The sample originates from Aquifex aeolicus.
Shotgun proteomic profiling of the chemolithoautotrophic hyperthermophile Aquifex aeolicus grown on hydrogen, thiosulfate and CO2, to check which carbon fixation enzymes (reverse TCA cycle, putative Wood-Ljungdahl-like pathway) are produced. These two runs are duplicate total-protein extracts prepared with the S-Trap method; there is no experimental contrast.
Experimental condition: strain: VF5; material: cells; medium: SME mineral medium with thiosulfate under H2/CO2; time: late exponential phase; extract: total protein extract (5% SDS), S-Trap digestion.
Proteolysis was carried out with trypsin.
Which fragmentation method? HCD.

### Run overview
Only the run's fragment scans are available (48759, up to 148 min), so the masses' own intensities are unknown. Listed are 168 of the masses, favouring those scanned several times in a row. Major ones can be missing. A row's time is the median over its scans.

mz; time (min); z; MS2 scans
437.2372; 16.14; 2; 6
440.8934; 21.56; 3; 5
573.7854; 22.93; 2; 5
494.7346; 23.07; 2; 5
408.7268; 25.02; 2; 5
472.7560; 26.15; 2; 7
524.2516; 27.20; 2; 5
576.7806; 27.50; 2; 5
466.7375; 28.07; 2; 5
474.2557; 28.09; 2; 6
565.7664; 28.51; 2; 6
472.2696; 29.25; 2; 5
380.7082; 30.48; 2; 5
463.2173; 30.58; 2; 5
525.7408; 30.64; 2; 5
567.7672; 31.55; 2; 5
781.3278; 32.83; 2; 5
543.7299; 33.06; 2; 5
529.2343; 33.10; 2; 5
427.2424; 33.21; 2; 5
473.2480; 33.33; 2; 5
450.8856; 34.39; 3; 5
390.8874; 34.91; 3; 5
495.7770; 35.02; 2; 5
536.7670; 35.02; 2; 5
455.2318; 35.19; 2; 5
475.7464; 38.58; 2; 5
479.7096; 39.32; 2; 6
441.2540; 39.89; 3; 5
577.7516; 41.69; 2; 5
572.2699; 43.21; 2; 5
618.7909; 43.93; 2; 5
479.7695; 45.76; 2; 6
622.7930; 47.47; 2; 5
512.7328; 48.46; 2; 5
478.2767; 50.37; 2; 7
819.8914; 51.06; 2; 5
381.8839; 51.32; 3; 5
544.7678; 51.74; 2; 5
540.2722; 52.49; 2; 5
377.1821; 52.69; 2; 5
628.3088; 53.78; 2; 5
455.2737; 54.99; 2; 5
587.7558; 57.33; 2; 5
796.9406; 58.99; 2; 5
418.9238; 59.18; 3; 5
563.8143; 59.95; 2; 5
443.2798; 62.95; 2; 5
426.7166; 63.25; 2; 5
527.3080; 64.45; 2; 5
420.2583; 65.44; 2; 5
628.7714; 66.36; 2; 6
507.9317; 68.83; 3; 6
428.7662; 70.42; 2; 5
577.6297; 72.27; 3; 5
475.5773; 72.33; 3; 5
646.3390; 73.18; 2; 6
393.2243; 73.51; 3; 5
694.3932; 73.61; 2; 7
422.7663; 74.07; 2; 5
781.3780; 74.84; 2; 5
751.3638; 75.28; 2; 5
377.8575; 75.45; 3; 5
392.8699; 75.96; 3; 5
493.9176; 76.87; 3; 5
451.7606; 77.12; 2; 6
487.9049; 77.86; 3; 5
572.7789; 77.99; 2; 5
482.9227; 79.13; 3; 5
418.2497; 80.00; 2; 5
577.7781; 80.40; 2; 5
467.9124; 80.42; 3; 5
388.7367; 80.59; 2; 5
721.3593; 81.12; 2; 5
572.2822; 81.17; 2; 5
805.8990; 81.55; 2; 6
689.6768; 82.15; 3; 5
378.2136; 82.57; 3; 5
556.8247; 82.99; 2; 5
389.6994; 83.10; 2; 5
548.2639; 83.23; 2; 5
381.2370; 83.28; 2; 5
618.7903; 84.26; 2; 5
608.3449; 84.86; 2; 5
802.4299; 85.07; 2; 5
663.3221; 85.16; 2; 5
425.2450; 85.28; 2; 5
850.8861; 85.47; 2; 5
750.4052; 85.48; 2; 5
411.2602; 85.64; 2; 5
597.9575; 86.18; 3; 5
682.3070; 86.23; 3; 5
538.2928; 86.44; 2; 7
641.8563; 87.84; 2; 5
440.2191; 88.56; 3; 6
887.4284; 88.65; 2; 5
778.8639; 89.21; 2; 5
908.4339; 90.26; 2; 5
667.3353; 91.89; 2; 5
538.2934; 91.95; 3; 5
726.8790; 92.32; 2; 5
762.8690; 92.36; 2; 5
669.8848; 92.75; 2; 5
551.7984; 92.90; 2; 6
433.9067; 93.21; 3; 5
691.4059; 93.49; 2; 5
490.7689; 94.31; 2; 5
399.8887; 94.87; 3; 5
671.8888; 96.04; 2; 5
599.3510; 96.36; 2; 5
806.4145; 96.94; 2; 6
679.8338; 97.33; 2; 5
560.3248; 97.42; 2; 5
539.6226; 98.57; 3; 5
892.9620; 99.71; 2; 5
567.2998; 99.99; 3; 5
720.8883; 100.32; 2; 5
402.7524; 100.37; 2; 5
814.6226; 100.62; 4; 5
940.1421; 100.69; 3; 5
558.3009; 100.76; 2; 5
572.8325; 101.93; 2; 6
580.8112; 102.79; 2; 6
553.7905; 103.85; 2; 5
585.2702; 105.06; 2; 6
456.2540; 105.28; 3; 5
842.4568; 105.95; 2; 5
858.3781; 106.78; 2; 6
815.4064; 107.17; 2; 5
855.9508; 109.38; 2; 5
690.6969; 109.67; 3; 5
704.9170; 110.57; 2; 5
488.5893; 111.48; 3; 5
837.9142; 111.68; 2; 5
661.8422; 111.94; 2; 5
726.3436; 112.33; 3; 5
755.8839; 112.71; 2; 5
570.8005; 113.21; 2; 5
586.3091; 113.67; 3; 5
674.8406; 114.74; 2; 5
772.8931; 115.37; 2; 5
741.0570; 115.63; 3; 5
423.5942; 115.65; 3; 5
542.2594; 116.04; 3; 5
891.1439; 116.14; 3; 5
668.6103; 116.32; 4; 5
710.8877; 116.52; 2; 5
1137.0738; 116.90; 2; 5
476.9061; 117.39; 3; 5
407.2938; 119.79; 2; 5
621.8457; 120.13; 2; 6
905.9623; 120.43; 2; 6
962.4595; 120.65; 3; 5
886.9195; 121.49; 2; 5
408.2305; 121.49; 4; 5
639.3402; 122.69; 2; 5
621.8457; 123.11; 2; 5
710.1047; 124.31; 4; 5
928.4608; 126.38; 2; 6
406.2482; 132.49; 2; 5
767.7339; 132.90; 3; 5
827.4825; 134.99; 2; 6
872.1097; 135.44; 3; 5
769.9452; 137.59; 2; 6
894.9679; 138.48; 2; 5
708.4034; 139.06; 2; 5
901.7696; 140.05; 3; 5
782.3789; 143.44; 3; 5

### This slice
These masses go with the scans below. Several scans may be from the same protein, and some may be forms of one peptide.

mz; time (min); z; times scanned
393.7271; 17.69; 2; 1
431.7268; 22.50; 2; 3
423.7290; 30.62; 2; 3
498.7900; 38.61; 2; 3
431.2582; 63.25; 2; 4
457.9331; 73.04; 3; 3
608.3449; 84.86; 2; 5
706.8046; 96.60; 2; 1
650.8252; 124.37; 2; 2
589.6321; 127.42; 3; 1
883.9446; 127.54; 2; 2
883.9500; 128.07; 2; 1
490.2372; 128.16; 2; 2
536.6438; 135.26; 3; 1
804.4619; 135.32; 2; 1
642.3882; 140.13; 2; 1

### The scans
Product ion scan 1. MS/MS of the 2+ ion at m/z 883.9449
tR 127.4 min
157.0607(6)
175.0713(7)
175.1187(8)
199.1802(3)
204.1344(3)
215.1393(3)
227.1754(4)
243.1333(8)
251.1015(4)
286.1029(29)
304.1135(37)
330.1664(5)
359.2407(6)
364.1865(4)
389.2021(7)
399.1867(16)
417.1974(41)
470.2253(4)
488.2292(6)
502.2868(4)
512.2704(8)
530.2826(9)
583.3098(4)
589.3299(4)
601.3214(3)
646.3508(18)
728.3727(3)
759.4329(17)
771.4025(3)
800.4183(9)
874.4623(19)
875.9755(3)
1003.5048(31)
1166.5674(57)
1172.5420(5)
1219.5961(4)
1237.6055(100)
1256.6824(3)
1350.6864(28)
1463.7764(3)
Fragment matches: [(175.1187, "y1 +R"), (359.2407, "y3 +AI"), (589.3299, "y5 +TE"), (646.3508, "y6 +G"), (759.4329, "y7 +L"), (874.4623, "y8 +D"), (1003.5048, "y9 +E"), (1166.5674, "y10 +Y"), (1237.6055, "y11 +A"), (1350.6864, "y12 +I"), (1463.7764, "y13 +L"), (175.0713, "b2 +SS"), (304.1135, "b3 +E"), (417.1974, "b4 +L"), (530.2826, "b5 +I"), (601.3214, "b6 +A"), (1219.5961, "y11-H2O"), (157.0607, "b2-H2O"), (286.1029, "b3-H2O"), (399.1867, "b4-H2O"), (512.2704, "b5-H2O"), (583.3098, "b6-H2O"), (389.2021, "a4"), (502.2868, "a5"), (199.1802, "internal LI-CO"), (215.1393, "internal EL-CO"), (227.1754, "internal LI"), (243.1333, "internal EL"), (330.1664, "internal SEL")]
Likeliest peptide: SSELIAYEDLGTEAIR (almost certain)
From: C-terminal fumarate hydratase, class I (fumX, O67590)

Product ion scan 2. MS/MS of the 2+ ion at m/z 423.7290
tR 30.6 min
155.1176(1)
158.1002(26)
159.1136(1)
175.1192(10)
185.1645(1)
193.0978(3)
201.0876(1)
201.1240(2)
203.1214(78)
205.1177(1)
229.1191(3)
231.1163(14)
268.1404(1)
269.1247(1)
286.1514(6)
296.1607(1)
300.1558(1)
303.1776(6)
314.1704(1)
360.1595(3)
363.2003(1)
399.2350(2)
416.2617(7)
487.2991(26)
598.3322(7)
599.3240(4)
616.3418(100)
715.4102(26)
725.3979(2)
Fragment matches: [(175.1192, "y1 +R"), (303.1776, "y2 +Q"), (416.2617, "y3 +I"), (487.2991, "y4 +A"), (616.3418, "y5 +E"), (715.4102, "y6 +V"), (231.1163, "b2 +MV"), (360.1595, "b3 +E"), (286.1514, "y2-NH3"), (399.2350, "y3-NH3"), (598.3322, "y5-H2O"), (203.1214, "a2"), (201.0876, "internal EA"), (201.1240, "internal VE-CO"), (229.1191, "internal VE"), (296.1607, "internal EAI-H2O"), (300.1558, "internal VEA"), (314.1704, "internal EAI")]
Likeliest peptide: MVEAIQR (almost certain)
From: C-terminal fumarate hydratase, class I (fumX, O67590)

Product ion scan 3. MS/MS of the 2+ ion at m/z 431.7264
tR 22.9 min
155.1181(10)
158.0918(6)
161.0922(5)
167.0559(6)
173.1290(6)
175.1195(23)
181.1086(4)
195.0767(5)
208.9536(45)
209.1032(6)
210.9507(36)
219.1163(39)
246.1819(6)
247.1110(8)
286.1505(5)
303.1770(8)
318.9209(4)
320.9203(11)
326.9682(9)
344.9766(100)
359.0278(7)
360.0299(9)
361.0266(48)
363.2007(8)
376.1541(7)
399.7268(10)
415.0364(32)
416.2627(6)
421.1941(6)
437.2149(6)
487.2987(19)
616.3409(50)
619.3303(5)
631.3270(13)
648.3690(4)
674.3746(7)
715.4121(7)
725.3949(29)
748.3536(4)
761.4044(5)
Relative to scan 2, this peptide measures about 15.99 Da heavier. The peaks in common include that scan's y1, y2, y3, y4, y5 and y6. Shifted by that mass: that scan's b2 to 247.1110, b3 to 376.1541.
Fragment matches: [(175.1195, "y1 +R"), (303.1770, "y2 +Q"), (416.2627, "y3 +I"), (487.2987, "y4 +A"), (616.3409, "y5 +E"), (715.4121, "y6 +V"), (247.1110, "b2 +M[Oxidation]V"), (376.1541, "b3 +E"), (158.0918, "y1-NH3"), (286.1505, "y2-NH3"), (219.1163, "a2"), (399.7268, "parent-CH4SO(2+)")]
Likeliest peptide: M[Oxidation]VEAIQR (almost certain)
From: C-terminal fumarate hydratase, class I (fumX, O67590)

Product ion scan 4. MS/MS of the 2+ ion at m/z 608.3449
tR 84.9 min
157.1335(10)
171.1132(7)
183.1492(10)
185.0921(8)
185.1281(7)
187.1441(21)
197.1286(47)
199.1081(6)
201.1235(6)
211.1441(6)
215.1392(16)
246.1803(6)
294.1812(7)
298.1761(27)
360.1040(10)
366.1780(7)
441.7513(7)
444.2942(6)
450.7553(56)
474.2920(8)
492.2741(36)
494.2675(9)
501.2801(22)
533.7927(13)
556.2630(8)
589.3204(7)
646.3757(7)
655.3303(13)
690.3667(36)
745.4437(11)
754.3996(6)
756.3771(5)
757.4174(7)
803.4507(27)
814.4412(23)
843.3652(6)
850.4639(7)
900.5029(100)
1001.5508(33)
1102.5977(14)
Fragment matches: [(246.1803, "y2 +VK"), (474.2920, "y4 +EV"), (589.3204, "y5 +D"), (690.3667, "y6 +T"), (803.4507, "y7 +L"), (900.5029, "y8 +P"), (450.7553, "y8(2+)"), (1001.5508, "y9 +T"), (501.2801, "y9(2+)"), (1102.5977, "y10 +T"), (215.1392, "b2 +IT"), (441.7513, "y8-H2O(2+)"), (492.2741, "y9-H2O(2+)"), (197.1286, "b2-H2O"), (298.1761, "b3-H2O"), (187.1441, "a2"), (171.1132, "internal TP-CO"), (183.1492, "internal PL-CO"), (199.1081, "internal TP"), (211.1441, "internal PL"), (556.2630, "internal PLTDE"), (655.3303, "internal PLTDEV")]
Likeliest peptide: ITTPLTDEVVK (almost certain)
From: C-terminal fumarate hydratase, class I (fumX, O67590)

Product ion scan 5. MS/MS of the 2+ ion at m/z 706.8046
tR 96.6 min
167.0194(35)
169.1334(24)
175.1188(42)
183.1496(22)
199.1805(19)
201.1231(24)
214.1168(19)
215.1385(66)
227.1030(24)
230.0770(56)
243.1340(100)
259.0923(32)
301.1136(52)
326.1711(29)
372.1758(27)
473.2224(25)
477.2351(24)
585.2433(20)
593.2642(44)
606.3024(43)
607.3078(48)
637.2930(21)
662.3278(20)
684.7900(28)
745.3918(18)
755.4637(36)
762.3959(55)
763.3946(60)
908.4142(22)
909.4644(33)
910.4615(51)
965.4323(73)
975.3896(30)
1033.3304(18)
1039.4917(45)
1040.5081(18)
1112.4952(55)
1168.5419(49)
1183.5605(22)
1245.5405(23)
Fragment matches: [(175.1188, "y1 +R"), (637.2930, "y5"), (908.4142, "y8 +GDV"), (965.4323, "y9 +G"), (1112.4952, "y10 +F"), (230.0770, "b2 +ND"), (301.1136, "b3 +A")]
Likeliest peptide: NDAFGGDVFEEGR (almost certain)
From: C-terminal fumarate hydratase, class I (fumX, O67590)

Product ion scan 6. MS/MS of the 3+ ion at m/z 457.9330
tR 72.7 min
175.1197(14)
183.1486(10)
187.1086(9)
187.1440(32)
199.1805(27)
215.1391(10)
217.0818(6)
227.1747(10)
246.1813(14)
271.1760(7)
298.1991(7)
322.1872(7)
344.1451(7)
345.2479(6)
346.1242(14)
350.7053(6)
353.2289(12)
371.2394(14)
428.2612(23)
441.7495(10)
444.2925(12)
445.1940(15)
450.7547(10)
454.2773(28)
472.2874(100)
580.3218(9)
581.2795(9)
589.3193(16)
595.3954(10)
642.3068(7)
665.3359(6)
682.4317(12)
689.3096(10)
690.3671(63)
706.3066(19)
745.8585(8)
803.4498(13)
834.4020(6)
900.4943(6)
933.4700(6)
Relative to scan 4, the neutral mass is about 156.10 Da heavier. Shared peaks include that scan's y2, y5, y6, y7, y8 and y8(2+). Moved by the same mass: that scan's b2 to 371.2394 (b3 here).
Fragment matches: [(246.1813, "y2 +VK"), (345.2479, "y3 +V"), (589.3193, "y5 +DE"), (690.3671, "y6 +T"), (803.4498, "y7 +L"), (900.4943, "y8 +P"), (450.7547, "y8(2+)"), (371.2394, "b3 +RIT"), (472.2874, "b4 +T"), (441.7495, "y8-H2O(2+)"), (353.2289, "b3-H2O"), (454.2773, "b4-H2O"), (444.2925, "a4"), (187.1440, "internal IT-CO"), (215.1391, "internal IT"), (217.0818, "internal TD"), (344.1451, "internal DEV"), (346.1242, "internal TDE"), (445.1940, "internal TDEV")]
Likeliest peptide: RITTPLTDEVVK (almost certain)
From: C-terminal fumarate hydratase, class I (fumX, O67590)

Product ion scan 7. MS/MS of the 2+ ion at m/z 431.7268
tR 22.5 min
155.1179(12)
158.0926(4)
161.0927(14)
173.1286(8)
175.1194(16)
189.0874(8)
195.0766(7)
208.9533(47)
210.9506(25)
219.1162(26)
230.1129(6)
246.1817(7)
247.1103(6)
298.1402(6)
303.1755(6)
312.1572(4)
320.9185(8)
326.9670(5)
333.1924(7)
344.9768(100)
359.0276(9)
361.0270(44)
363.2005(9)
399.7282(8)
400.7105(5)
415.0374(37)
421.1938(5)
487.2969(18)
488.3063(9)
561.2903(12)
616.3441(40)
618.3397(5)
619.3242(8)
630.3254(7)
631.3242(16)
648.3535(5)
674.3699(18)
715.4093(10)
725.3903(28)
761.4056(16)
Same precursor as scan 3 and at about the same time. Shared peaks include that scan's b2, y1, y2, y4, y5 and y6.
Fragment matches: [(175.1194, "y1 +R"), (303.1755, "y2 +Q"), (487.2969, "y4 +AI"), (616.3441, "y5 +E"), (715.4093, "y6 +V"), (247.1103, "b2 +M[Oxidation]V"), (158.0926, "y1-NH3"), (312.1572, "b3-CH4SO"), (219.1162, "a2"), (399.7282, "parent-CH4SO(2+)")]
Likeliest peptide: M[Oxidation]VEAIQR (almost certain)
From: C-terminal fumarate hydratase, class I (fumX, O67590)

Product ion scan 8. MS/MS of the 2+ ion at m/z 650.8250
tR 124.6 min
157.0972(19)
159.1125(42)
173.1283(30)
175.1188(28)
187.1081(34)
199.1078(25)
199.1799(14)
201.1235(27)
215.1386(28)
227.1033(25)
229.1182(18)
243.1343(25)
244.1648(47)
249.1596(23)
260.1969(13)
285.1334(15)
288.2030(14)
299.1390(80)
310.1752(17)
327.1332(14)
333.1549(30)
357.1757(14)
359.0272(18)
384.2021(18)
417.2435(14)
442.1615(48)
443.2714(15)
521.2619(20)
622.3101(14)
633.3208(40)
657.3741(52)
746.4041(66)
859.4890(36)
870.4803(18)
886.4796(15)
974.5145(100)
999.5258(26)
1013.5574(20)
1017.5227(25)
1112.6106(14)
Fragment matches: [(175.1188, "y1 +R"), (288.2030, "y2 +L"), (417.2435, "y3 +E"), (633.3208, "y5 +TD"), (746.4041, "y6 +L"), (859.4890, "y7 +I"), (974.5145, "y8 +D"), (327.1332, "b2 +YY"), (442.1615, "b3 +D"), (299.1390, "a2")]
Likeliest peptide: YYDILTDELR (almost certain)
From: diguanylate cyclase (aq_265, O66623)

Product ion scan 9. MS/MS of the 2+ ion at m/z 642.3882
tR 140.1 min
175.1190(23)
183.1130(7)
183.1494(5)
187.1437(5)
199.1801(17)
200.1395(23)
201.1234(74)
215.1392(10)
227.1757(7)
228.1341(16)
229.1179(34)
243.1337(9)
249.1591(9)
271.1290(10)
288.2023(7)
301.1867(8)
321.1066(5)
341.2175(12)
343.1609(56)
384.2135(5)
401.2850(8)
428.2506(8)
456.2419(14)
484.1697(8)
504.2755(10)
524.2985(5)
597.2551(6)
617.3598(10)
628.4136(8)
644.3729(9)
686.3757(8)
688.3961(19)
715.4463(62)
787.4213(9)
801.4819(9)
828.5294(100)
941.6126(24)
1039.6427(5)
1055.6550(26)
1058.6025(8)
Fragment matches: [(175.1190, "y1 +R"), (288.2023, "y2 +I"), (401.2850, "y3 +L"), (628.4136, "y5 +NI"), (715.4463, "y6 +S"), (828.5294, "y7 +L"), (941.6126, "y8 +I"), (1055.6550, "y9 +N"), (229.1179, "b2 +DI"), (343.1609, "b3 +N"), (456.2419, "b4 +I"), (201.1234, "a2"), (428.2506, "a4"), (199.1801, "internal IL-CO"), (200.1395, "internal IN-CO"), (227.1757, "internal IL"), (228.1341, "internal IN"), (341.2175, "internal INI")]
Likeliest peptide: DINILSNILIR (almost certain)
From: diguanylate cyclase (aq_265, O66623)

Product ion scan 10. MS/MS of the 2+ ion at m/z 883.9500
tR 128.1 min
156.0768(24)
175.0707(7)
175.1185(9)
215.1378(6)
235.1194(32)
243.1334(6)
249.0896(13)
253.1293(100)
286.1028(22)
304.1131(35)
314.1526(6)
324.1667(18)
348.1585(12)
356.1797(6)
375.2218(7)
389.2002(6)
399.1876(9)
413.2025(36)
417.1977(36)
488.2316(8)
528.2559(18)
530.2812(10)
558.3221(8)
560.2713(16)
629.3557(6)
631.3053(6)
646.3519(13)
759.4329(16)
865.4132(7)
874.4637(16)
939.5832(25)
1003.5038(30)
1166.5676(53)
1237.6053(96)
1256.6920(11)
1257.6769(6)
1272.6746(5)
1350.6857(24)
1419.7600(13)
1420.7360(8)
Same precursor as scan 1. Shared peaks include scan 1's y1, y6, y7, y8, y9, y10, y11 and y12.
Fragment matches: [(175.1185, "y1 +R"), (646.3519, "y6"), (759.4329, "y7 +L"), (874.4637, "y8 +D"), (1003.5038, "y9 +E"), (1166.5676, "y10 +Y"), (1237.6053, "y11 +A"), (1350.6857, "y12 +I"), (175.0707, "b2 +SS"), (304.1131, "b3 +E"), (417.1977, "b4 +L"), (530.2812, "b5 +I"), (286.1028, "b3-H2O"), (399.1876, "b4-H2O"), (389.2002, "a4"), (215.1378, "internal EL-CO"), (243.1334, "internal EL")]
Likeliest peptide: SSELIAYEDLGTEAIR (highly likely)
From: C-terminal fumarate hydratase, class I (fumX, O67590)

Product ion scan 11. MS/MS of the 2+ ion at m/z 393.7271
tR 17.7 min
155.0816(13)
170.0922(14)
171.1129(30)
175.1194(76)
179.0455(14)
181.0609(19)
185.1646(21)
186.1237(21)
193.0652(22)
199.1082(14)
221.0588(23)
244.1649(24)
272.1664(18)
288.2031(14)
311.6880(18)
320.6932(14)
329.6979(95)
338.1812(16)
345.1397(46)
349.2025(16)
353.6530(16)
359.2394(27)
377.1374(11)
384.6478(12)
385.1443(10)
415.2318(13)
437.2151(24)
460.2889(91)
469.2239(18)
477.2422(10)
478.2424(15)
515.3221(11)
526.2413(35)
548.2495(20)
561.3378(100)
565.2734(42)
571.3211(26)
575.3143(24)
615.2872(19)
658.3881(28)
Fragment matches: [(175.1194, "y1 +R"), (288.2031, "y2 +I"), (359.2394, "y3 +A"), (460.2889, "y4 +T"), (561.3378, "y5 +T"), (658.3881, "y6 +P"), (329.6979, "y6(2+)"), (272.1664, "y5-H2O(2+)"), (320.6932, "y6-H2O(2+)"), (349.2025, "y7-H2O(2+)"), (155.0816, "internal GP"), (171.1129, "internal PT-CO"), (199.1082, "internal PT")]
Likeliest peptide: AGPTTAIR (almost certain)
From: C-terminal fumarate hydratase, class I (fumX, O67590)

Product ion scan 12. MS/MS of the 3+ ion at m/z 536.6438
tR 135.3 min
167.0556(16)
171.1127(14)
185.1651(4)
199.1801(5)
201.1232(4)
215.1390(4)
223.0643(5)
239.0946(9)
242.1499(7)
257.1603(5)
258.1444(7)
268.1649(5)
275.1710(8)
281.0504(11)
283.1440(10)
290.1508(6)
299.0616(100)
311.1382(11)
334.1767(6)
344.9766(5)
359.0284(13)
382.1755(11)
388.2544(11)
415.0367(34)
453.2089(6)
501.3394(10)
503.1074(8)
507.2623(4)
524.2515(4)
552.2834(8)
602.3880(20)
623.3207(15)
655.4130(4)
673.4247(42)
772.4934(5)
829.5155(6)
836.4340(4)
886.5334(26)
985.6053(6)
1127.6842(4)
Fragment matches: [(275.1710, "y2 +QK"), (388.2544, "y3 +L"), (501.3394, "y4 +L"), (602.3880, "y5 +T"), (673.4247, "y6 +A"), (772.4934, "y7 +V"), (829.5155, "y8 +G"), (886.5334, "y9 +G"), (985.6053, "y10 +V"), (1127.6842, "y12 +AA"), (171.1127, "b2 +AV"), (334.1767, "b3 +Y"), (552.2834, "b5 +FA"), (623.3207, "b6 +A"), (836.4340, "b9 +VGG"), (257.1603, "y2-H2O"), (258.1444, "y2-NH3"), (655.4130, "y6-H2O"), (215.1390, "internal TL"), (242.1499, "internal LQ"), (283.1440, "internal YF-CO"), (290.1508, "internal FAA"), (311.1382, "internal YF"), (382.1755, "internal YFA")]
Likeliest peptide: AVYFAAVGGVATLLQK (almost certain)
From: C-terminal fumarate hydratase, class I (fumX, O67590)

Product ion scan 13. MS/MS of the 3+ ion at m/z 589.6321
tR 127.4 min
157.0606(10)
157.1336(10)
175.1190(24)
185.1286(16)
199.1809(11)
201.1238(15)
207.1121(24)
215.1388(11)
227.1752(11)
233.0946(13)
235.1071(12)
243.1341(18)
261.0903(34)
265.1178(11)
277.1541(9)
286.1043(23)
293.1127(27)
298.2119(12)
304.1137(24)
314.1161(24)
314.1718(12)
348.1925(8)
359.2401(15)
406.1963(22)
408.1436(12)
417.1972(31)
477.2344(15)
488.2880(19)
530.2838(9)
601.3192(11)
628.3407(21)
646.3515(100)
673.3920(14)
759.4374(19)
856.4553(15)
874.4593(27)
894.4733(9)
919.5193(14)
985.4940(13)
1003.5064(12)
Same neutral mass as scan 1, at another charge and at about the same time. Recurring here: scan 1's b5, b6, y1, y3, y6, y7, y8 and y9.
Fragment matches: [(175.1190, "y1 +R"), (359.2401, "y3 +AI"), (488.2880, "y4 +E"), (646.3515, "y6 +GT"), (759.4374, "y7 +L"), (874.4593, "y8 +D"), (1003.5064, "y9 +E"), (304.1137, "b3 +SSE"), (417.1972, "b4 +L"), (530.2838, "b5 +I"), (601.3192, "b6 +A"), (628.3407, "y6-H2O"), (856.4553, "y8-H2O"), (985.4940, "y9-H2O"), (157.0606, "b2-H2O"), (286.1043, "b3-H2O"), (157.1336, "internal IA-CO"), (185.1286, "internal IA"), (199.1809, "internal LI-CO"), (207.1121, "internal AY-CO"), (215.1388, "internal EL-CO"), (227.1752, "internal LI"), (235.1071, "internal AY"), (243.1341, "internal EL"), (265.1178, "internal YE-CO"), (293.1127, "internal YE"), (298.2119, "internal LIA"), (314.1718, "internal EAI"), (348.1925, "internal IAY"), (477.2344, "internal IAYE")]
Likeliest peptide: SSELIAYEDLGTEAIR (almost certain)
From: C-terminal fumarate hydratase, class I (fumX, O67590)

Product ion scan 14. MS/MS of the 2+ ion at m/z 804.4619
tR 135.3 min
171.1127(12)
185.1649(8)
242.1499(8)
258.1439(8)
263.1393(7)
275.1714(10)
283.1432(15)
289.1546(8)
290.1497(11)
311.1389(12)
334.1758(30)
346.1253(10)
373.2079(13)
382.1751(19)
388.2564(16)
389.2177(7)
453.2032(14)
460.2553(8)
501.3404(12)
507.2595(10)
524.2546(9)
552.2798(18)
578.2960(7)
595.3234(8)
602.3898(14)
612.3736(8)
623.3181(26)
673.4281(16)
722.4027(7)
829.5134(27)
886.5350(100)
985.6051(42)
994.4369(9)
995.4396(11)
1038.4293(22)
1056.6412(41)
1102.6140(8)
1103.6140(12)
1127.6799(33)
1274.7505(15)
The same neutral mass as scan 12, at another charge and at about the same time. The peaks in common include that scan's y3, y4, y5, y6, y8, y9, y10 and y12.
Fragment matches: [(275.1714, "y2 +QK"), (388.2564, "y3 +L"), (501.3404, "y4 +L"), (602.3898, "y5 +T"), (673.4281, "y6 +A"), (829.5134, "y8 +GV"), (886.5350, "y9 +G"), (985.6051, "y10 +V"), (1056.6412, "y11 +A"), (1127.6799, "y12 +A"), (1274.7505, "y13 +F"), (171.1127, "b2 +AV"), (334.1758, "b3 +Y"), (552.2798, "b5 +FA"), (623.3181, "b6 +A"), (258.1439, "y2-NH3"), (595.3234, "a6"), (242.1499, "internal LQ"), (263.1393, "internal VY"), (283.1432, "internal YF-CO"), (290.1497, "internal FAA"), (311.1389, "internal YF"), (382.1751, "internal YFA"), (389.2177, "internal FAAV")]
Likeliest peptide: AVYFAAVGGVATLLQK (almost certain)
From: C-terminal fumarate hydratase, class I (fumX, O67590)

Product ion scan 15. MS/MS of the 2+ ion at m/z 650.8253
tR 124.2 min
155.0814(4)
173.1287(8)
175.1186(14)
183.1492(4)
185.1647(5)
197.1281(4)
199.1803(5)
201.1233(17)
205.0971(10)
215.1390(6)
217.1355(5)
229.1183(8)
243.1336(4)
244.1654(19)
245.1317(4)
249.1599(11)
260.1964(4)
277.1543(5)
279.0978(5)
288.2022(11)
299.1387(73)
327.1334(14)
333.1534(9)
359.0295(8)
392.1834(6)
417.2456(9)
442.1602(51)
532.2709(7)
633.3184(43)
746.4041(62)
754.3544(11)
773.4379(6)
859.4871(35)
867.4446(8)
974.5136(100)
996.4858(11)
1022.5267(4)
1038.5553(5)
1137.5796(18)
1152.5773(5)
The same precursor as scan 8 and at about the same time. The peaks in common include that scan's b3, y1, y2, y3, y5, y6, y7 and y8.
Fragment matches: [(175.1186, "y1 +R"), (288.2022, "y2 +L"), (417.2456, "y3 +E"), (532.2709, "y4 +D"), (633.3184, "y5 +T"), (746.4041, "y6 +L"), (859.4871, "y7 +I"), (974.5136, "y8 +D"), (1137.5796, "y9 +Y"), (327.1334, "b2 +YY"), (442.1602, "b3 +D"), (299.1387, "a2"), (197.1281, "internal LT-H2O"), (201.1233, "internal DI-CO"), (215.1390, "internal LT"), (229.1183, "internal DI"), (243.1336, "internal EL"), (279.0978, "internal YD"), (392.1834, "internal YDI")]
Likeliest peptide: YYDILTDELR (almost certain)
From: diguanylate cyclase (aq_265, O66623)

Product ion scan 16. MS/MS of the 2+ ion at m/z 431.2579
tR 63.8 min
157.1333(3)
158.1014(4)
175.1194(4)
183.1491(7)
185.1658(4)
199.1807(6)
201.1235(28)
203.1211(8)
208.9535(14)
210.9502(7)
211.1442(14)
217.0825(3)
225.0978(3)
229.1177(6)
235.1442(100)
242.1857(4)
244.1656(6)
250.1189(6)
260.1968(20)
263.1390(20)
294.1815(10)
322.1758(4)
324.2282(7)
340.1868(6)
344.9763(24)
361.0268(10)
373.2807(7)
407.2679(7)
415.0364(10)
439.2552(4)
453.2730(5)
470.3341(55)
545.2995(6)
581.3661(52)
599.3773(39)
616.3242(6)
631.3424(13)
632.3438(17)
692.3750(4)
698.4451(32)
Fragment matches: [(260.1968, "y2 +LK"), (373.2807, "y3 +L"), (470.3341, "y4 +P"), (599.3773, "y5 +E"), (698.4451, "y6 +V"), (263.1390, "b2 +YV"), (242.1857, "y2-H2O"), (581.3661, "y5-H2O"), (235.1442, "a2"), (183.1491, "internal PL-CO"), (201.1235, "internal VE-CO"), (211.1442, "internal PL"), (229.1177, "internal VE"), (322.1758, "internal EPL-H2O"), (324.2282, "internal PLL"), (340.1868, "internal EPL"), (439.2552, "internal VEPL"), (453.2730, "internal EPLL")]
Likeliest peptide: YVEPLLK (almost certain)
From: C-terminal fumarate hydratase, class I (fumX, O67590)

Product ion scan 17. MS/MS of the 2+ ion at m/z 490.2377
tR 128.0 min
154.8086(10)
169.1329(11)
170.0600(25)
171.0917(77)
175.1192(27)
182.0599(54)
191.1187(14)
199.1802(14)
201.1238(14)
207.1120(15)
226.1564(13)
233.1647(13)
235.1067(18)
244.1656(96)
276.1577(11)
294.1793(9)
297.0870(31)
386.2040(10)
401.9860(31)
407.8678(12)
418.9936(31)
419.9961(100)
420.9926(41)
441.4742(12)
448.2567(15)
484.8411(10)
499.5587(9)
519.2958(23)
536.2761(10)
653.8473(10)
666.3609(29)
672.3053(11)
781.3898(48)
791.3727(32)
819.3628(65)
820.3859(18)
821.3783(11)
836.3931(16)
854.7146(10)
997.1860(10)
Fragment matches: nothing assigned
Likeliest peptide: unidentified

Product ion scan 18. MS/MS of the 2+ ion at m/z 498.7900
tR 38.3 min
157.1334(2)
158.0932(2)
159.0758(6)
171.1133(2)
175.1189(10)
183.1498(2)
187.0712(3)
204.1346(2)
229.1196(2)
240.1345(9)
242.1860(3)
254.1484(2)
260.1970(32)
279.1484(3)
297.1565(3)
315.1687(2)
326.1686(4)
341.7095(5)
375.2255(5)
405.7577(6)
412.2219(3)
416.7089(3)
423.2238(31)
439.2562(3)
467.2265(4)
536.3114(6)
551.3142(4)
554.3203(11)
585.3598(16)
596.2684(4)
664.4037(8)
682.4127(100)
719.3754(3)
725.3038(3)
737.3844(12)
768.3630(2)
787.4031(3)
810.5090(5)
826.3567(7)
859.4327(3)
Fragment matches: [(260.1970, "y2 +LK"), (375.2255, "y3 +D"), (585.3598, "y5 +PI"), (682.4127, "y6 +P"), (341.7095, "y6(2+)"), (810.5090, "y7 +K"), (405.7577, "y7(2+)"), (187.0712, "b2 +GE"), (315.1687, "b3 +K"), (412.2219, "b4 +P"), (737.3844, "b7 +PID"), (242.1860, "y2-H2O"), (664.4037, "y6-H2O"), (297.1565, "b3-H2O"), (719.3754, "b7-H2O"), (159.0758, "a2"), (229.1196, "internal ID"), (326.1686, "internal PID"), (423.2238, "internal PPID"), (439.2562, "internal PIDL"), (536.3114, "internal PPIDL")]
Likeliest peptide: GEKPPIDLK (almost certain)
From: C-terminal fumarate hydratase, class I (fumX, O67590)

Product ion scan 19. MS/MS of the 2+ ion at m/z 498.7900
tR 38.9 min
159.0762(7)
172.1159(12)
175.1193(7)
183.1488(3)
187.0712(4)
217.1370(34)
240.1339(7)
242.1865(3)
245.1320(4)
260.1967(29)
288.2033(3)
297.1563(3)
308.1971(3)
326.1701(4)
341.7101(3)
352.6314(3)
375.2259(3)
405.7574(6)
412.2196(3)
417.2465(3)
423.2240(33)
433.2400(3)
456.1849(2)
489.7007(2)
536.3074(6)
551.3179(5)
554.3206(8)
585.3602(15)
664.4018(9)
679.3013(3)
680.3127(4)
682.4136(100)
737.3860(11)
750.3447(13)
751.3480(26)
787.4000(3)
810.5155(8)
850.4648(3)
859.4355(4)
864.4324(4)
Same precursor as scan 18. Recurring here: scan 18's b7, y2, y3, y5, y6, y6(2+), y7 and y7(2+).
Fragment matches: [(260.1967, "y2 +LK"), (375.2259, "y3 +D"), (585.3602, "y5 +PI"), (682.4136, "y6 +P"), (341.7101, "y6(2+)"), (810.5155, "y7 +K"), (405.7574, "y7(2+)"), (187.0712, "b2 +GE"), (412.2196, "b4 +KP"), (737.3860, "b7 +PID"), (850.4648, "b8 +L"), (242.1865, "y2-H2O"), (664.4018, "y6-H2O"), (297.1563, "b3-H2O"), (159.0762, "a2"), (308.1971, "internal PPI"), (326.1701, "internal PID"), (423.2240, "internal PPID"), (536.3074, "internal PPIDL")]
Likeliest peptide: GEKPPIDLK (almost certain)
From: C-terminal fumarate hydratase, class I (fumX, O67590)

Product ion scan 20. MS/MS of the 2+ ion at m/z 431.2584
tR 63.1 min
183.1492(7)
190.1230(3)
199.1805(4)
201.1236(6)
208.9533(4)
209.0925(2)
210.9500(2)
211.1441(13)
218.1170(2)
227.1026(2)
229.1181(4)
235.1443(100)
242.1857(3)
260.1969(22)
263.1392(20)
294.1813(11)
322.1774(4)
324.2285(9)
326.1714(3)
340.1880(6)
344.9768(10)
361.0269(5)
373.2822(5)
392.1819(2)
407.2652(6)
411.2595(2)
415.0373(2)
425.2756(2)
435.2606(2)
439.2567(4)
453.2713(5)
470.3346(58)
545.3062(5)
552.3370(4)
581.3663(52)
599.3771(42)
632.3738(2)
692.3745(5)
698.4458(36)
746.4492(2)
Same precursor as scan 16. The peaks in common include that scan's b2, y2, y3, y4, y5 and y6.
Fragment matches: [(260.1969, "y2 +LK"), (373.2822, "y3 +L"), (470.3346, "y4 +P"), (599.3771, "y5 +E"), (698.4458, "y6 +V"), (263.1392, "b2 +YV"), (392.1819, "b3 +E"), (242.1857, "y2-H2O"), (581.3663, "y5-H2O"), (235.1443, "a2"), (183.1492, "internal PL-CO"), (201.1236, "internal VE-CO"), (209.0925, "internal EP-H2O"), (211.1441, "internal PL"), (227.1026, "internal EP"), (229.1181, "internal VE"), (322.1774, "internal EPL-H2O"), (324.2285, "internal PLL"), (326.1714, "internal VEP"), (340.1880, "internal EPL"), (439.2567, "internal VEPL"), (453.2713, "internal EPLL")]
Likeliest peptide: YVEPLLK (almost certain)
From: C-terminal fumarate hydratase, class I (fumX, O67590)

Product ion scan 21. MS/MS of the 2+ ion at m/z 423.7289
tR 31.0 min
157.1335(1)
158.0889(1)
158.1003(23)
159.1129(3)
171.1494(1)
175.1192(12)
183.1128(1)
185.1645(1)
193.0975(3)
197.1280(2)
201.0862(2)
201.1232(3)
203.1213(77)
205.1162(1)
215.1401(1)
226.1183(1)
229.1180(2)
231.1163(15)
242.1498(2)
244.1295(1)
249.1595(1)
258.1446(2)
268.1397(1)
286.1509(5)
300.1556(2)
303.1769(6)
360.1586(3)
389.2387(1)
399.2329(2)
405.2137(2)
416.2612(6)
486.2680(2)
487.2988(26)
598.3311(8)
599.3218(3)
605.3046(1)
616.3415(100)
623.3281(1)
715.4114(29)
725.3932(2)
The same precursor as scan 2 and at about the same time. Recurring here: scan 2's b2, b3, y1, y2, y3, y4, y5 and y6.
Fragment matches: [(175.1192, "y1 +R"), (303.1769, "y2 +Q"), (416.2612, "y3 +I"), (487.2988, "y4 +A"), (616.3415, "y5 +E"), (715.4114, "y6 +V"), (231.1163, "b2 +MV"), (360.1586, "b3 +E"), (286.1509, "y2-NH3"), (399.2329, "y3-NH3"), (598.3311, "y5-H2O"), (203.1213, "a2"), (201.0862, "internal EA"), (201.1232, "internal VE-CO"), (229.1180, "internal VE"), (242.1498, "internal IQ"), (300.1556, "internal VEA")]
Likeliest peptide: MVEAIQR (almost certain)
From: C-terminal fumarate hydratase, class I (fumX, O67590)

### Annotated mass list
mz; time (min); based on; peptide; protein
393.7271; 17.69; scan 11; AGPTTAIR; fumX
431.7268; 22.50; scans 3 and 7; M[Oxidation]VEAIQR; fumX
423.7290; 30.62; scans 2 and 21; MVEAIQR; fumX
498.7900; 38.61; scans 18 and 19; GEKPPIDLK; fumX
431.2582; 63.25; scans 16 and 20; YVEPLLK; fumX
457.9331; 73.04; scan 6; RITTPLTDEVVK; fumX
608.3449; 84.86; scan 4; ITTPLTDEVVK; fumX
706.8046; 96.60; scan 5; NDAFGGDVFEEGR; fumX
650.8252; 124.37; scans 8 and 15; YYDILTDELR; diguanylate cyclase (O66623)
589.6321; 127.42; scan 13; SSELIAYEDLGTEAIR; fumX
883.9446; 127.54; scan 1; SSELIAYEDLGTEAIR; fumX
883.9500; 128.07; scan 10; SSELIAYEDLGTEAIR; fumX
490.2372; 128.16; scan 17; unlabelled; -
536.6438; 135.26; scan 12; AVYFAAVGGVATLLQK; fumX
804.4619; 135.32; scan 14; AVYFAAVGGVATLLQK; fumX
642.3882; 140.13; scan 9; DINILSNILIR; diguanylate cyclase (O66623)

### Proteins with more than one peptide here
- Scans 1, 2, 3, 4, 5, 6, 7, 10, 11, 12, 13, 14, 16, 18, 19, 20 and 21: 9 peptides of C-terminal fumarate hydratase, class I (fumX, O67590). These scans cover residues 4-15, 40-55, 76-83, 87-93, 118-133, 137-152 and 165-177 of its 185 residues.
- Scans 8, 9 and 15: 2 peptides of diguanylate cyclase (aq_265, O66623). These scans cover residues 5-14 and 56-66 of its 338 residues.